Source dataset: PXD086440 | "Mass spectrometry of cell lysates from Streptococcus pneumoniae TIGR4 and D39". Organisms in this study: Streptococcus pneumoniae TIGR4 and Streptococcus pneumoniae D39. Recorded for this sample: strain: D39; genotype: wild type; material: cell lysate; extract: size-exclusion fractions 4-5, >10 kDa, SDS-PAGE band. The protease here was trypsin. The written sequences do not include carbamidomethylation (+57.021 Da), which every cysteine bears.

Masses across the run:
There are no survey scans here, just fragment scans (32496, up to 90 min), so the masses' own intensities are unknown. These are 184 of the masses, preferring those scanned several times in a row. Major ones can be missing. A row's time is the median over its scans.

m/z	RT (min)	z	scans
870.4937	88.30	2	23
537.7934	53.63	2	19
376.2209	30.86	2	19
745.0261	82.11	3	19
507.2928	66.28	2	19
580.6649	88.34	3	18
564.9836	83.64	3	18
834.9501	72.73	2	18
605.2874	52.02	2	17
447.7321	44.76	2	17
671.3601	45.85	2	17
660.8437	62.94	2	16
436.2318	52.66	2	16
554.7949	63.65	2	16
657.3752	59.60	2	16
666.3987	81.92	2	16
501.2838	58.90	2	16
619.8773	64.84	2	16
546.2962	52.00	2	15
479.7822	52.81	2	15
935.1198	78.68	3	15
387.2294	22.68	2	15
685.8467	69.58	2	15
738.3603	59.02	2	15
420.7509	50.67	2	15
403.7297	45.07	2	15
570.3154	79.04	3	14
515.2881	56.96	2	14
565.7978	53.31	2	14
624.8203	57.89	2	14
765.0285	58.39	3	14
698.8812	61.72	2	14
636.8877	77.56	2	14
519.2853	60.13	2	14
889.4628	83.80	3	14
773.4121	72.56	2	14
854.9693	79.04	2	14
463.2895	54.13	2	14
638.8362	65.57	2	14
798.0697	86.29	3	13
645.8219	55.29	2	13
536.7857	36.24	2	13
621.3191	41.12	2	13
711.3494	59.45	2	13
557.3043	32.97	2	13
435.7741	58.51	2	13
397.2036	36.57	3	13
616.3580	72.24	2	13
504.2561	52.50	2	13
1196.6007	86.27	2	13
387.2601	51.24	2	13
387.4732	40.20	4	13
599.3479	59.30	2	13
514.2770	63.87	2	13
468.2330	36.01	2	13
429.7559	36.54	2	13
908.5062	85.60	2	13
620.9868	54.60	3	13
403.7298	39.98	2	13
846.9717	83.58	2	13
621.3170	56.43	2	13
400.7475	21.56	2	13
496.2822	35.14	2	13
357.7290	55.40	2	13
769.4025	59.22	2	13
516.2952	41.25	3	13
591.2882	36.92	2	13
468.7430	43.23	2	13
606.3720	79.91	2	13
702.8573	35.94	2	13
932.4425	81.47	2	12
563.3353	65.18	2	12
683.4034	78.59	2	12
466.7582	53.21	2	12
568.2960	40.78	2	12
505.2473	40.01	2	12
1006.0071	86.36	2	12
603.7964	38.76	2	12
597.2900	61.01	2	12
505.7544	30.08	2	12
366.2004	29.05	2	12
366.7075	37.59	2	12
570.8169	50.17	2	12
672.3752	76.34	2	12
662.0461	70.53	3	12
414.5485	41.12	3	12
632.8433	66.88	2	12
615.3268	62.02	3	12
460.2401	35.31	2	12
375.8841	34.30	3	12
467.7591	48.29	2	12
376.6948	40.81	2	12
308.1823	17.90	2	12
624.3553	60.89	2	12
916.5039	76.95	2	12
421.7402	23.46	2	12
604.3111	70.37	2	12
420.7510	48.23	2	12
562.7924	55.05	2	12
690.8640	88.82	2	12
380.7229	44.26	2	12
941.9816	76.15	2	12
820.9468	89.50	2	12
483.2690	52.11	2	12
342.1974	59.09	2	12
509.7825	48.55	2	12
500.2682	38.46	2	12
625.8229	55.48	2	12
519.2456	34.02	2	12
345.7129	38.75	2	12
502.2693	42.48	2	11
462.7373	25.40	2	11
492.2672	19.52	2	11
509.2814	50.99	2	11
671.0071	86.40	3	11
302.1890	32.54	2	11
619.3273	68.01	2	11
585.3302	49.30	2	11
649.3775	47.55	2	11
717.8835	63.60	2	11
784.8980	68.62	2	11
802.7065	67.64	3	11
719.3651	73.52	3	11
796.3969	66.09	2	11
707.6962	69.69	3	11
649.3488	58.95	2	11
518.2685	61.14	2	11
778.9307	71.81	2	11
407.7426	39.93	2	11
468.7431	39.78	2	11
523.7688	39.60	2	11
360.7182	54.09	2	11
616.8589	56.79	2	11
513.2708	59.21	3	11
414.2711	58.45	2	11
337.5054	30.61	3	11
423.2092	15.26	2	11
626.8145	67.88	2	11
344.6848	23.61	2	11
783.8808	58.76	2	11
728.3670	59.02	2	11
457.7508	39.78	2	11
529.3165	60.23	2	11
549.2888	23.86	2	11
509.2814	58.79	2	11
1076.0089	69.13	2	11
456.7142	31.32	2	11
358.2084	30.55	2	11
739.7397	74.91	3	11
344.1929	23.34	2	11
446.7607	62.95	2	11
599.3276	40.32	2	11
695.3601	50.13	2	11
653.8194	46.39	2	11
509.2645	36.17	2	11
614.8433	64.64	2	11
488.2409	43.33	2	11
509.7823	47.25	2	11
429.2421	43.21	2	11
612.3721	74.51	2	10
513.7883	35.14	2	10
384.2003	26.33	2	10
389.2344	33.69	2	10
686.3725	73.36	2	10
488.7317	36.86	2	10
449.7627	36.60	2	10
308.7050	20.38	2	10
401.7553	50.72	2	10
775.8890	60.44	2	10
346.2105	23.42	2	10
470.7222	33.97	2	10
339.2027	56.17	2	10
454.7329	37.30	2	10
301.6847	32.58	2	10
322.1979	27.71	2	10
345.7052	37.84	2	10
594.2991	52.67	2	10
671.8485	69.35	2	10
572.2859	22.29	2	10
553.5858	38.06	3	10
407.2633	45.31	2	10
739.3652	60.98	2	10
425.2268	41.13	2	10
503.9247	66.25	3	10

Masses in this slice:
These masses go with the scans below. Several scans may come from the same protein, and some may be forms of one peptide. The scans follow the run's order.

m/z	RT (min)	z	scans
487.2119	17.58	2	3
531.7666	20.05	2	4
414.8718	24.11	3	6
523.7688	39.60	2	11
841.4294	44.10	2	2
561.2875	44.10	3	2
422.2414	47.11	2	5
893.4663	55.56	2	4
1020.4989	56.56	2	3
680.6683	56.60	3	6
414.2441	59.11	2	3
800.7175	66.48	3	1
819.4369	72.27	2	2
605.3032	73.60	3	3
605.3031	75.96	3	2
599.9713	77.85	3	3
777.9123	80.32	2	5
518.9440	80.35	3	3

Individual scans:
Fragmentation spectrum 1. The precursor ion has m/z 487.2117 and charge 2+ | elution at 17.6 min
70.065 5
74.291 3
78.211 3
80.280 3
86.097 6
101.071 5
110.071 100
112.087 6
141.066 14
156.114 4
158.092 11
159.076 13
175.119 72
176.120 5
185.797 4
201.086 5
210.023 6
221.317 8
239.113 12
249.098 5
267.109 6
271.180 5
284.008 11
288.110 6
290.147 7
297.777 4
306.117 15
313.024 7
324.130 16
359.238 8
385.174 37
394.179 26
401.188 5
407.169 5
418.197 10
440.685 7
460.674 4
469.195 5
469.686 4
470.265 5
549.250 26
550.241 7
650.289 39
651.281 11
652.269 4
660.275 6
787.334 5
Identified fragments: 175.12 y1, 290.15 y2, 418.20 y3, 549.25 y4, 650.29 y5, 394.18 y6++, 324.13 b3, 158.09 y1-NH3, 385.17 y6-H2O++, 306.12 b3-H2O, 407.17 b4-H2O, 159.08 a2, 239.11 internal-HT, 249.10 internal-EH-H2O, 267.11 internal-EH, 101.07 immonium Q, 110.07 immonium H, 112.09 immonium R-NH3
Top hit: GEHTMQDR - 99%
Protein: Small ribosomal subunit protein uS7 (rpsG, Q04MH8)

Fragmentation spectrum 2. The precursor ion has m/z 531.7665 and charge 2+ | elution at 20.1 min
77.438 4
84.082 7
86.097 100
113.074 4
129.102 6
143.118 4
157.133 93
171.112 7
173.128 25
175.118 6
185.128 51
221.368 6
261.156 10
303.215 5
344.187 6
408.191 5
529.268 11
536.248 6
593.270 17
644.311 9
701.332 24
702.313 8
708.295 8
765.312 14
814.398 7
Identified fragments: 261.16 y3, 408.19 y4, 536.25 y6, 593.27 y7, 708.30 y8, 765.31 y9, 185.13 b2, 129.10 y1-H2O, 529.27 y7-CH4SO, 814.40 y10-CH4SO, 157.13 a2, 143.12 internal-IG-CO, 171.11 internal-IG, 84.08 immonium K-NH3, 86.10 immonium L/I
Top hit: AIIGDGGAM(+15.99)GGK - 99%
Protein: Proline--tRNA ligase (proS, Q97SR1)

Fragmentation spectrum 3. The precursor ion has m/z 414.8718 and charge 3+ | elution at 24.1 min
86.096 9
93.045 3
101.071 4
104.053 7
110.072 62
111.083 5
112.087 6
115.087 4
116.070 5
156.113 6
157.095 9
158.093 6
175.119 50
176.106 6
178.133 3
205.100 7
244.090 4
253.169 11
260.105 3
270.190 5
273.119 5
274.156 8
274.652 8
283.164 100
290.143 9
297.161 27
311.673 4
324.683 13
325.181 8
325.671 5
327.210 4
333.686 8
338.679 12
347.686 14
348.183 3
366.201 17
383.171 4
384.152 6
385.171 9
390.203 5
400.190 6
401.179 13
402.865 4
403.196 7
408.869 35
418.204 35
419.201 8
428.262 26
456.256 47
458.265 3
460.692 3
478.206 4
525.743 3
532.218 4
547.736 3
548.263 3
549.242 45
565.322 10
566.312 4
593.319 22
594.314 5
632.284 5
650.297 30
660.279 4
Against scan 1, the neutral mass is about 269.18 Da heavier. Recurring here: scan 1's y1, y2, y3, y4 and y5. Shifted by that mass: that scan's b3 to 593.32 (b5 here).
Identified fragments: 175.12 y1, 290.14 y2, 418.20 y3, 549.24 y4, 650.30 y5, 270.19 b2, 327.21 b3, 456.26 b4, 593.32 b5, 297.16 b5++, 347.69 b6++, 158.09 y1-NH3, 273.12 y2-NH3, 400.19 y3-H2O, 401.18 y3-NH3, 532.22 y4-NH3, 632.28 y5-H2O, 385.17 y6-H2O++, 478.21 y8-H2O++, 253.17 b2-NH3, 338.68 b6-H2O++, 525.74 b9-H2O++, 428.26 a4, 565.32 a5, 408.87 parent-H2O+++, 260.11 internal-MQ, 86.10 immonium L/I, 101.07 immonium Q, 104.05 immonium M, 110.07 immonium H, 112.09 immonium R-NH3
Top hit: LRGEHTMQDR - 99%
Protein: Small ribosomal subunit protein uS7 (rpsG, Q04MH8)

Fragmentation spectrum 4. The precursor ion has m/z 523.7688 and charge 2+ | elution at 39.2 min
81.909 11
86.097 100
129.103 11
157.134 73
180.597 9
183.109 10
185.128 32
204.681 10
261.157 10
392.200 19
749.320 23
Relative to scan 2, this peptide measures about 16.00 Da lighter. The peaks in common include scan 2's b2 and y3. Shifted by that mass: scan 2's y4 to 392.20, y9 to 749.32.
Identified fragments: 261.16 y3, 392.20 y4, 749.32 y9, 185.13 b2, 129.10 y1-H2O, 157.13 a2, 86.10 immonium L/I
Top hit: AIIGDGGAMGGK - 90%
Protein: Proline--tRNA ligase (proS, Q97SR1)

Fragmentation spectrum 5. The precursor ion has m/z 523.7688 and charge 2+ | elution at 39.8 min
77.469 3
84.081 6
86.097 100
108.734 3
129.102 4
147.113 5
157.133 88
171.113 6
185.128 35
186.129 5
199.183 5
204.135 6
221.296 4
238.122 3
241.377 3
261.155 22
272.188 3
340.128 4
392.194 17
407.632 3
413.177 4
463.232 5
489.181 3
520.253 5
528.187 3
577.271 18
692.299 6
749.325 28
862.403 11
Same precursor as scan 4. Shared peaks include scan 4's b2, y3, y4 and y9.
Identified fragments: 147.11 y1, 204.14 y2, 261.16 y3, 392.19 y4, 463.23 y5, 520.25 y6, 577.27 y7, 692.30 y8, 749.33 y9, 862.40 y10, 185.13 b2, 129.10 y1-H2O, 157.13 a2, 171.11 internal-IG, 84.08 immonium K-NH3, 86.10 immonium L/I
Top hit: AIIGDGGAMGGK - 99%
Protein: Proline--tRNA ligase (proS, Q97SR1)

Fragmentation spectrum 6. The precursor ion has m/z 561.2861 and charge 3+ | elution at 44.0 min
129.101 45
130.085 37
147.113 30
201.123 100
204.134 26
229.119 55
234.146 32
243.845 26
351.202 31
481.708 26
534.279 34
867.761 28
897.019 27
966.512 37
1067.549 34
Identified fragments: 147.11 y1, 234.15 y2, 966.51 y8, 534.28 y9++, 229.12 b2, 129.10 y1-H2O, 130.09 y1-NH3, 201.12 a2
Top hit: VEGTEVTLHRPNDSK - 90%
Protein: Large ribosomal subunit protein uL6 (rplF, Q04MM1)

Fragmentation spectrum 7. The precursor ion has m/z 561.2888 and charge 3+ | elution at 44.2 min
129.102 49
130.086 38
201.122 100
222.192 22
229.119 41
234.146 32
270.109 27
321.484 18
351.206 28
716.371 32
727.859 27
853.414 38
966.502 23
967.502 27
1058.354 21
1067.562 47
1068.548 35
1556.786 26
Identified fragments: 234.15 y2, 716.37 y6, 1067.56 y9, 229.12 b2, 966.50 b9, 129.10 y1-H2O, 130.09 y1-NH3, 201.12 a2, 967.50 b9 13C
Top hit: VEGTEVTLHRPNDSK - 90%
Protein: Large ribosomal subunit protein uL6 (rplF, Q04MM1)

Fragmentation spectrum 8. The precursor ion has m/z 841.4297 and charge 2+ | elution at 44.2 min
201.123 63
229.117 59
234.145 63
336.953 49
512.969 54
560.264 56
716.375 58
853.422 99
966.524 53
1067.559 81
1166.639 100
Same neutral mass as scan 7, at another charge and at about the same time. Shared peaks include scan 7's b2, y2, y6 and y9.
Identified fragments: 234.15 y2, 560.26 y5, 716.38 y6, 853.42 y7, 966.52 y8, 1067.56 y9, 1166.64 y10, 229.12 b2, 201.12 a2
Top hit: VEGTEVTLHRPNDSK - 99%
Protein: Large ribosomal subunit protein uL6 (rplF, Q04MM1)

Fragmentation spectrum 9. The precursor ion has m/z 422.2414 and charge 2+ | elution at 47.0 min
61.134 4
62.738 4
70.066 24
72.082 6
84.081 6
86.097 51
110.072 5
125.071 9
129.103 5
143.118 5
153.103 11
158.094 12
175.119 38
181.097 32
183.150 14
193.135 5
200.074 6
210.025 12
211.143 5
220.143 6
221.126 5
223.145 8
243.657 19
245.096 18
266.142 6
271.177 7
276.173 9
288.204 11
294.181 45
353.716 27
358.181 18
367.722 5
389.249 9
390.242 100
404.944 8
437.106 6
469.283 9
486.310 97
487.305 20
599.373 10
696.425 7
Identified fragments: 175.12 y1, 288.20 y2, 389.25 y3, 486.31 y4, 243.66 y4++, 245.10 b2, 358.18 b3, 158.09 y1-NH3, 271.18 y2-NH3, 469.28 y4-NH3, 181.10 b2-CH4SO, 294.18 b3-CH4SO, 390.24 parent-CH4SO++, 183.15 internal-PI-CO, 211.14 internal-PI, 70.07 immonium P, 86.10 immonium L/I
Top hit: M(+15.99)PIPTLR - 99%
Protein: Proline--tRNA ligase (proS, Q97SR1)

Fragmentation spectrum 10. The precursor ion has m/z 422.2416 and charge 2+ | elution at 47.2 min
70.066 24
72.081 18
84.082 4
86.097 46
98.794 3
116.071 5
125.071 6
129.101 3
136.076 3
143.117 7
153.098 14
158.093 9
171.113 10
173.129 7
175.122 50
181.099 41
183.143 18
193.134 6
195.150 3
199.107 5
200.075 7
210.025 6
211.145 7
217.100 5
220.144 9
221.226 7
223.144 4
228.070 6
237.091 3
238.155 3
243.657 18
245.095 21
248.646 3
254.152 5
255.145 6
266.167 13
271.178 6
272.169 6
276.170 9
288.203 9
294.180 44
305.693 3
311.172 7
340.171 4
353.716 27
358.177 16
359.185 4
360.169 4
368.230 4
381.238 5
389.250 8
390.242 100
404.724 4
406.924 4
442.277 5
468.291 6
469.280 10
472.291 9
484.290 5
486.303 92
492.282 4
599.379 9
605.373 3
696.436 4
The same precursor as scan 9 and at about the same time. Recurring here: that scan's b2, b3, y1, y2, y3, y4 and y4++.
Identified fragments: 175.12 y1, 288.20 y2, 389.25 y3, 486.30 y4, 243.66 y4++, 599.38 y5, 696.44 y6, 245.10 b2, 358.18 b3, 158.09 y1-NH3, 271.18 y2-NH3, 468.29 y4-H2O, 469.28 y4-NH3, 181.10 b2-CH4SO, 294.18 b3-CH4SO, 340.17 b3-H2O, 492.28 b5-CH4SO, 217.10 a2, 390.24 parent-CH4SO++, 171.11 internal-PT-CO, 199.11 internal-PT, 211.15 internal-PI, 70.07 immonium P, 86.10 immonium L/I
Top hit: M(+15.99)PIPTLR - 99%
Protein: Proline--tRNA ligase (proS, Q97SR1)

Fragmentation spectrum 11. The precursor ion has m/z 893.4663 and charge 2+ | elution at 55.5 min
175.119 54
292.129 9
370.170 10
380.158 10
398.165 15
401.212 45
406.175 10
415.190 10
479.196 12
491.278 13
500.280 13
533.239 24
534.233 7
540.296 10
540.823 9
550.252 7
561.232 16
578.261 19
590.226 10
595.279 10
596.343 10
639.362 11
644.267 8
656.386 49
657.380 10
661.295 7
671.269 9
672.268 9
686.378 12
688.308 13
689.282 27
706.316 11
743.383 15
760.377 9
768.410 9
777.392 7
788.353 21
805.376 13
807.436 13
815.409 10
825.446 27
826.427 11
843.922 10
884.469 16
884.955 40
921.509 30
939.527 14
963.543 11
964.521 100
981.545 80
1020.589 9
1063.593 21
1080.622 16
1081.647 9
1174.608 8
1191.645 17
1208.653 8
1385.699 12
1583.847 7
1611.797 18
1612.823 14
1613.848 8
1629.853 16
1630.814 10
Identified fragments: 175.12 y1, 401.21 y3, 656.39 y5, 981.55 y8, 491.28 y8++, 1080.62 y9, 1208.65 y10, 686.38 y11++, 743.38 y12++, 1629.85 y14, 815.41 y14++, 843.92 y15++, 415.19 b5, 578.26 b6, 706.32 b7, 805.38 b8, 1385.70 b13, 1611.80 b15, 540.30 y4-NH3, 639.36 y5-NH3, 768.41 y6-NH3, 963.54 y8-H2O, 964.52 y8-NH3, 1063.59 y9-NH3, 1191.65 y10-NH3, 1612.82 y14-NH3, 398.17 b5-NH3, 561.23 b6-NH3, 688.31 b7-H2O, 689.28 b7-NH3, 788.35 b8-NH3, 884.47 parent-H2O++, 884.96 parent-NH3++, 292.13 internal-YQ
Top hit: VGGSNYQVPVEVRPER - 99%
Protein: Small ribosomal subunit protein uS7 (rpsG, Q04MH8)

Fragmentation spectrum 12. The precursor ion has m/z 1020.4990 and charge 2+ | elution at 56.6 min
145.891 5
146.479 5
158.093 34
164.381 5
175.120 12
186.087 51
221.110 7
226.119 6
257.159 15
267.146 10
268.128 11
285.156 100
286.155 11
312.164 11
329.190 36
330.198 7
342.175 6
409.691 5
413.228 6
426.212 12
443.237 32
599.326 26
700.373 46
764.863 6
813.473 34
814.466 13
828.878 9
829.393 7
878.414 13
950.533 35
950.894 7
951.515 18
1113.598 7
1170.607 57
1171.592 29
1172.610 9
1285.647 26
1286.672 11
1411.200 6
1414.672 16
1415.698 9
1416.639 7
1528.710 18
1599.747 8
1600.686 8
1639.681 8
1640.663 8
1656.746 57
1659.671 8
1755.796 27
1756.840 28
Identified fragments: 175.12 y1, 329.19 y3, 443.24 y4, 599.33 y6, 700.37 y7, 813.47 y8, 950.53 y9, 1113.60 y10, 1170.61 y11, 1285.65 y12, 1414.67 y13, 1528.71 y14, 764.86 y14++, 1599.75 y15, 1656.75 y16, 828.88 y16++, 878.41 y17++, 186.09 b2, 285.16 b3, 312.16 y3-NH3, 426.21 y4-NH3, 267.15 b3-H2O, 268.13 b3-NH3, 158.09 a2, 257.16 a3, 342.18 internal-VGAN
Top hit: NAVVGANEDGYHLTGVNPGR - 99%
Protein: a variant or close relative of Proline--tRNA ligase (proS, Q97SR1)

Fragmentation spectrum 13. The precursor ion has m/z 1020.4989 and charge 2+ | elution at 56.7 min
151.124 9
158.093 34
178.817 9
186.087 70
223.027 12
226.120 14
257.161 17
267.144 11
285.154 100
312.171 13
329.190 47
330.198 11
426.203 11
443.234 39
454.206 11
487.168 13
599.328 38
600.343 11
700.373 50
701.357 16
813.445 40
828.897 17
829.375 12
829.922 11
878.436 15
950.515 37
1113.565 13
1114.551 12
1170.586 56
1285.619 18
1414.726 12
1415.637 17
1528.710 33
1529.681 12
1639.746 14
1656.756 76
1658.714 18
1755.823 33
Same precursor as scan 12 and at about the same time. Shared peaks include that scan's y6, y7, y9, y11, y12, y14, y16 and y16++.
Identified fragments: 329.19 y3, 443.23 y4, 599.33 y6, 700.37 y7, 813.45 y8, 950.52 y9, 1113.57 y10, 1170.59 y11, 1285.62 y12, 1528.71 y14, 1656.76 y16, 828.90 y16++, 1755.82 y17, 878.44 y17++, 186.09 b2, 285.15 b3, 312.17 y3-NH3, 426.20 y4-NH3, 1639.75 y16-NH3, 267.14 b3-H2O, 158.09 a2, 257.16 a3
Top hit: NAVVGANEDGYHLTGVNPGR - 99%
Protein: a variant or close relative of Proline--tRNA ligase (proS, Q97SR1)

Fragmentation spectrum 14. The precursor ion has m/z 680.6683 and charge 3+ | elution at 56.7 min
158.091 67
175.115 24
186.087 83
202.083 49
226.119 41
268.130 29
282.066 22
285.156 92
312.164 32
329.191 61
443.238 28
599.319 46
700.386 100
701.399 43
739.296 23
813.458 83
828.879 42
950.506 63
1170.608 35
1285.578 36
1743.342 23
The same neutral mass as scan 13, in a different charge state and at about the same time. Shared peaks include scan 13's y3, y4, y6, y7, y8, y9, y11 and y16++.
Identified fragments: 175.12 y1, 329.19 y3, 443.24 y4, 599.32 y6, 700.39 y7, 813.46 y8, 950.51 y9, 1170.61 y11, 828.88 y16++, 186.09 b2, 285.16 b3, 312.16 y3-NH3, 268.13 b3-NH3, 158.09 a2
Top hit: NAVVGANEDGYHLTGVNPGR - 99%
Protein: a variant or close relative of Proline--tRNA ligase (proS, Q97SR1)

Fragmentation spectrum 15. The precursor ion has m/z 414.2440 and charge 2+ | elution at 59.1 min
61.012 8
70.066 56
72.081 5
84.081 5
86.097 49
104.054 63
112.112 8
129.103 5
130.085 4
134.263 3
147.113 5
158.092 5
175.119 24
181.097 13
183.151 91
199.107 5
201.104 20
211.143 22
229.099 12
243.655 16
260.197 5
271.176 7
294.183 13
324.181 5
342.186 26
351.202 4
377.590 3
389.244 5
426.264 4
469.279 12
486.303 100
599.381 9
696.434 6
Against scan 9, the neutral mass is about 15.99 Da lighter. Shared peaks include scan 9's y1, y3, y4 and y4++. Shifted by that mass: scan 9's b2 to 229.10, b3 to 342.19.
Identified fragments: 175.12 y1, 389.24 y3, 486.30 y4, 243.66 y4++, 599.38 y5, 696.43 y6, 229.10 b2, 342.19 b3, 158.09 y1-NH3, 271.18 y2-NH3, 469.28 y4-NH3, 201.10 a2, 181.10 internal-PT-H2O, 199.11 internal-PT, 211.14 internal-PI, 70.07 immonium P, 86.10 immonium L/I, 104.05 immonium M
Top hit: MPIPTLR - 99%
Protein: Proline--tRNA ligase (proS, Q97SR1)

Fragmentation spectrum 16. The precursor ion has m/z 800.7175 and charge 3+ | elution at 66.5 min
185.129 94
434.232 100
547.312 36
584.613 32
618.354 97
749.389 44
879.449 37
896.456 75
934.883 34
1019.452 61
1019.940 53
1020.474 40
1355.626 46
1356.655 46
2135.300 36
Identified fragments: 434.23 y4, 547.31 y5, 618.35 y6, 749.39 y7, 896.46 y8, 1355.63 y12, 185.13 b2, 879.45 y8-NH3
Top hit: AIIGDGGAM(+15.99)GGKDSQEFMAITSAR isolated at M+1 - 90%
Protein: Proline--tRNA ligase (proS, Q97SR1)

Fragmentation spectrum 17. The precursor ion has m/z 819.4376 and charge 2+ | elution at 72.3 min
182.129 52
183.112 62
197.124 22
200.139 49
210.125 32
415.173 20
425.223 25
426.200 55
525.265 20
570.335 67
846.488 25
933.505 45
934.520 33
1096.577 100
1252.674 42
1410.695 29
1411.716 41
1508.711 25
Identified fragments: 570.34 y5, 846.49 y7, 933.51 y8, 1096.58 y9, 1252.67 y11, 210.13 b2-H2O, 426.20 b5-NH3, 525.27 b6-NH3, 200.14 a2
Top hit: QVSAGVYSYLPLANR - 90%
Protein: Proline--tRNA ligase (proS, Q97SR1)

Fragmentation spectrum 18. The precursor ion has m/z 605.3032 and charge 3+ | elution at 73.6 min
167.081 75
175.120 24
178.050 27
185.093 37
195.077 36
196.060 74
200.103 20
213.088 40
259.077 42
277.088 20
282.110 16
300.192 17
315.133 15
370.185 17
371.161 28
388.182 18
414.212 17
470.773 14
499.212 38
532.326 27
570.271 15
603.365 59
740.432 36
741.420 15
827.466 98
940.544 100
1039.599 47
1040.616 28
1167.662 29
Identified fragments: 175.12 y1, 532.33 y4, 603.37 y5, 740.43 y6, 827.47 y7, 940.54 y8, 470.77 y8++, 1039.60 y9, 1167.66 y10, 277.09 b2, 213.09 b2-CH4SO, 259.08 b2-H2O, 167.08 internal-PS-H2O, 185.09 internal-PS, 200.10 internal-AQ, 300.19 internal-VIS, 315.13 internal-DAQ, 499.21 internal-PSDAQ
Top hit: EM(+15.99)PSDAQVISHALMLR - 99%
Protein: Proline--tRNA ligase (proS, Q97SR1)

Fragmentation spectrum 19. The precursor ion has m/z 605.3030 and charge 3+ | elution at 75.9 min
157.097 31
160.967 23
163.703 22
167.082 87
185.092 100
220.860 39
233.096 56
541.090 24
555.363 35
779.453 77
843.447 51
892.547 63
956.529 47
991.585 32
Identified fragments: 843.45 y7, 956.53 y8, 555.36 y5-CH4SO, 779.45 y7-CH4SO, 233.10 a2
Top hit: EMPSDAQVISHALM(+15.99)LR - 60%
Protein: Proline--tRNA ligase (proS, Q97SR1), if the peptide is right

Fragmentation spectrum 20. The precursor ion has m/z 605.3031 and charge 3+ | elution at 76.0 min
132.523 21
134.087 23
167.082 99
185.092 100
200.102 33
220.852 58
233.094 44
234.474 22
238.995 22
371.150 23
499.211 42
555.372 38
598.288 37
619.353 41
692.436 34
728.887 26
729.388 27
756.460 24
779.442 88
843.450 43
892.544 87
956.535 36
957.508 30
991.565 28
Identified fragments: 619.35 y5, 843.45 y7, 956.54 y8, 728.89 y13++, 233.09 a2, 729.39 y13++ 13C
Top hit: EMPSDAQVISHALM(+15.99)LR - 90%
Protein: Proline--tRNA ligase (proS, Q97SR1)

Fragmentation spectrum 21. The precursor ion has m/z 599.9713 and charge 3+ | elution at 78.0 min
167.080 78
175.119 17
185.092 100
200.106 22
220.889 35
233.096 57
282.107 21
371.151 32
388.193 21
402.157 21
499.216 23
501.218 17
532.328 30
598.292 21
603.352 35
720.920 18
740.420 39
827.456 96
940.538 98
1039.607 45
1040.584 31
Against scan 18, this peptide measures about 16.00 Da lighter. Shared peaks include scan 18's y1, y4, y6, y7, y8 and y9.
Identified fragments: 175.12 y1, 532.33 y4, 740.42 y6, 827.46 y7, 940.54 y8, 1039.61 y9, 233.10 a2, 167.08 internal-PS-H2O, 185.09 internal-PS, 499.22 internal-PSDAQ
Top hit: EMPSDAQVISHALMLR - 90%
Protein: Proline--tRNA ligase (proS, Q97SR1)

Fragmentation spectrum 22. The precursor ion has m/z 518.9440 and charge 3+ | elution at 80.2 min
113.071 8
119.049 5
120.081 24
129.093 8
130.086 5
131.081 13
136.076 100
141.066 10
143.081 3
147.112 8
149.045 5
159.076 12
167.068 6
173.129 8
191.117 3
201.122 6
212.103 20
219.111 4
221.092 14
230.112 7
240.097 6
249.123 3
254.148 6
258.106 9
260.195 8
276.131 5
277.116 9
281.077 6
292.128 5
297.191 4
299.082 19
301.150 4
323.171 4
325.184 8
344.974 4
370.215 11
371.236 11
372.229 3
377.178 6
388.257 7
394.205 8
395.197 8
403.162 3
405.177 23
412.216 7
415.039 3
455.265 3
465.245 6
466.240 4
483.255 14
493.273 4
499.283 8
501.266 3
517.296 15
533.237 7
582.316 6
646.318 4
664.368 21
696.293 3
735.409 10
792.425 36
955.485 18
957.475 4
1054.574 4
Identified fragments: 147.11 y1, 260.20 y2, 388.26 y3, 517.30 y4, 664.37 y5, 735.41 y6, 792.43 y7, 955.49 y8, 159.08 b2, 230.11 b3, 301.15 b4, 501.27 b6, 130.09 y1-NH3, 499.28 y4-H2O, 141.07 b2-H2O, 212.10 b3-H2O, 483.26 b6-H2O, 582.32 b7-H2O, 131.08 a2, 143.08 internal-AA, 173.13 internal-SI-CO, 191.12 internal-AF-CO, 201.12 internal-SI, 219.11 internal-AF, 221.09 internal-YG, 240.10 internal-EQ-H2O, 249.12 internal-FE-CO, 258.11 internal-EQ, 276.13 internal-GAF, 277.12 internal-FE, 292.13 internal-YGA, 405.18 internal-FEQ, 120.08 immonium F, 136.08 immonium Y
Top hit: GTAASIVYGAFEQIK - 99%
Protein: Small ribosomal subunit protein uS7 (rpsG, Q04MH8)

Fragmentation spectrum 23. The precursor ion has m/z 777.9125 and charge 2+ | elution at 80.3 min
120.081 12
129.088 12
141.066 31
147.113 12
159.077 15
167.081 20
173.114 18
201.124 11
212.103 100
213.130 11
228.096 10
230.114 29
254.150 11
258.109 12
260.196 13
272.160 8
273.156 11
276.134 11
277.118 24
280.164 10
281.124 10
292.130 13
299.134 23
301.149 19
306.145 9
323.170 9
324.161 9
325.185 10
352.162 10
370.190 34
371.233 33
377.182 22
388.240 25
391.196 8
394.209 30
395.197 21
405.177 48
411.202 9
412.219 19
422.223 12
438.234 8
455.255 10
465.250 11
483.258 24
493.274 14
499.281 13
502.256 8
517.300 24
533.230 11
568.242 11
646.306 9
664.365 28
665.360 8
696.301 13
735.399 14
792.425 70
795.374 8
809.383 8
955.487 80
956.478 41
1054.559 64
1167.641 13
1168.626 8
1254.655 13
The same neutral mass as scan 22, in a different charge state and at about the same time. Recurring here: scan 22's b4, y1, y2, y4, y5, y6, y7 and y8.
Identified fragments: 147.11 y1, 260.20 y2, 517.30 y4, 664.37 y5, 735.40 y6, 792.43 y7, 955.49 y8, 1054.56 y9, 1167.64 y10, 1254.66 y11, 159.08 b2, 230.11 b3, 301.15 b4, 371.23 y3-NH3, 499.28 y4-H2O, 141.07 b2-H2O, 212.10 b3-H2O, 483.26 b6-H2O, 273.16 a4, 201.12 internal-SI, 254.15 internal-ASI-H2O, 258.11 internal-EQ, 272.16 internal-ASI, 276.13 internal-GAF, 277.12 internal-FE, 292.13 internal-YGA, 391.20 internal-VYGA, 405.18 internal-FEQ, 120.08 immonium F
Top hit: GTAASIVYGAFEQIK - 99%
Protein: Small ribosomal subunit protein uS7 (rpsG, Q04MH8)

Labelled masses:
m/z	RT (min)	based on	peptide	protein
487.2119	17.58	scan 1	GEHTMQDR	rpsG
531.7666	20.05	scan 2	AIIGDGGAM(+15.99)GGK	proS
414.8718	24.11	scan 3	LRGEHTMQDR	rpsG
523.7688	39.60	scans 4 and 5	AIIGDGGAMGGK	proS
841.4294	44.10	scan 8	VEGTEVTLHRPNDSK	rplF
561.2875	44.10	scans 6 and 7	VEGTEVTLHRPNDSK	rplF
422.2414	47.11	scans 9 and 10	M(+15.99)PIPTLR	proS
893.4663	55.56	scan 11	VGGSNYQVPVEVRPER	rpsG
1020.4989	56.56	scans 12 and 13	NAVVGANEDGYHLTGVNPGR	a variant or close relative of proS
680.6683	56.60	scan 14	NAVVGANEDGYHLTGVNPGR	a variant or close relative of proS
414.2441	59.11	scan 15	MPIPTLR	proS
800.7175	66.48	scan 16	AIIGDGGAM(+15.99)GGKDSQEFMAITSAR isolated at M+1	proS
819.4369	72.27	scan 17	QVSAGVYSYLPLANR	proS
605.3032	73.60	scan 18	EM(+15.99)PSDAQVISHALMLR	proS
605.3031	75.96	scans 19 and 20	EMPSDAQVISHALM(+15.99)LR	proS
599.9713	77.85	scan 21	EMPSDAQVISHALMLR	proS
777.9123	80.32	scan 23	GTAASIVYGAFEQIK	rpsG
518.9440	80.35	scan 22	GTAASIVYGAFEQIK	rpsG

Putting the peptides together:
- Scans 1, 3, 11, 22 and 23: 4 peptides of Small ribosomal subunit protein uS7 (rpsG, Q04MH8). These scans cover residues 37-51, 80-95 and 110-119 of its 156 residues.
- Scans 2, 4, 5, 9, 10, 12, 13, 14, 15, 16, 17, 18, 20 and 21: 6 peptides of Proline--tRNA ligase (proS, Q97SR1) or of its close relatives. Scan 19 may belong here too.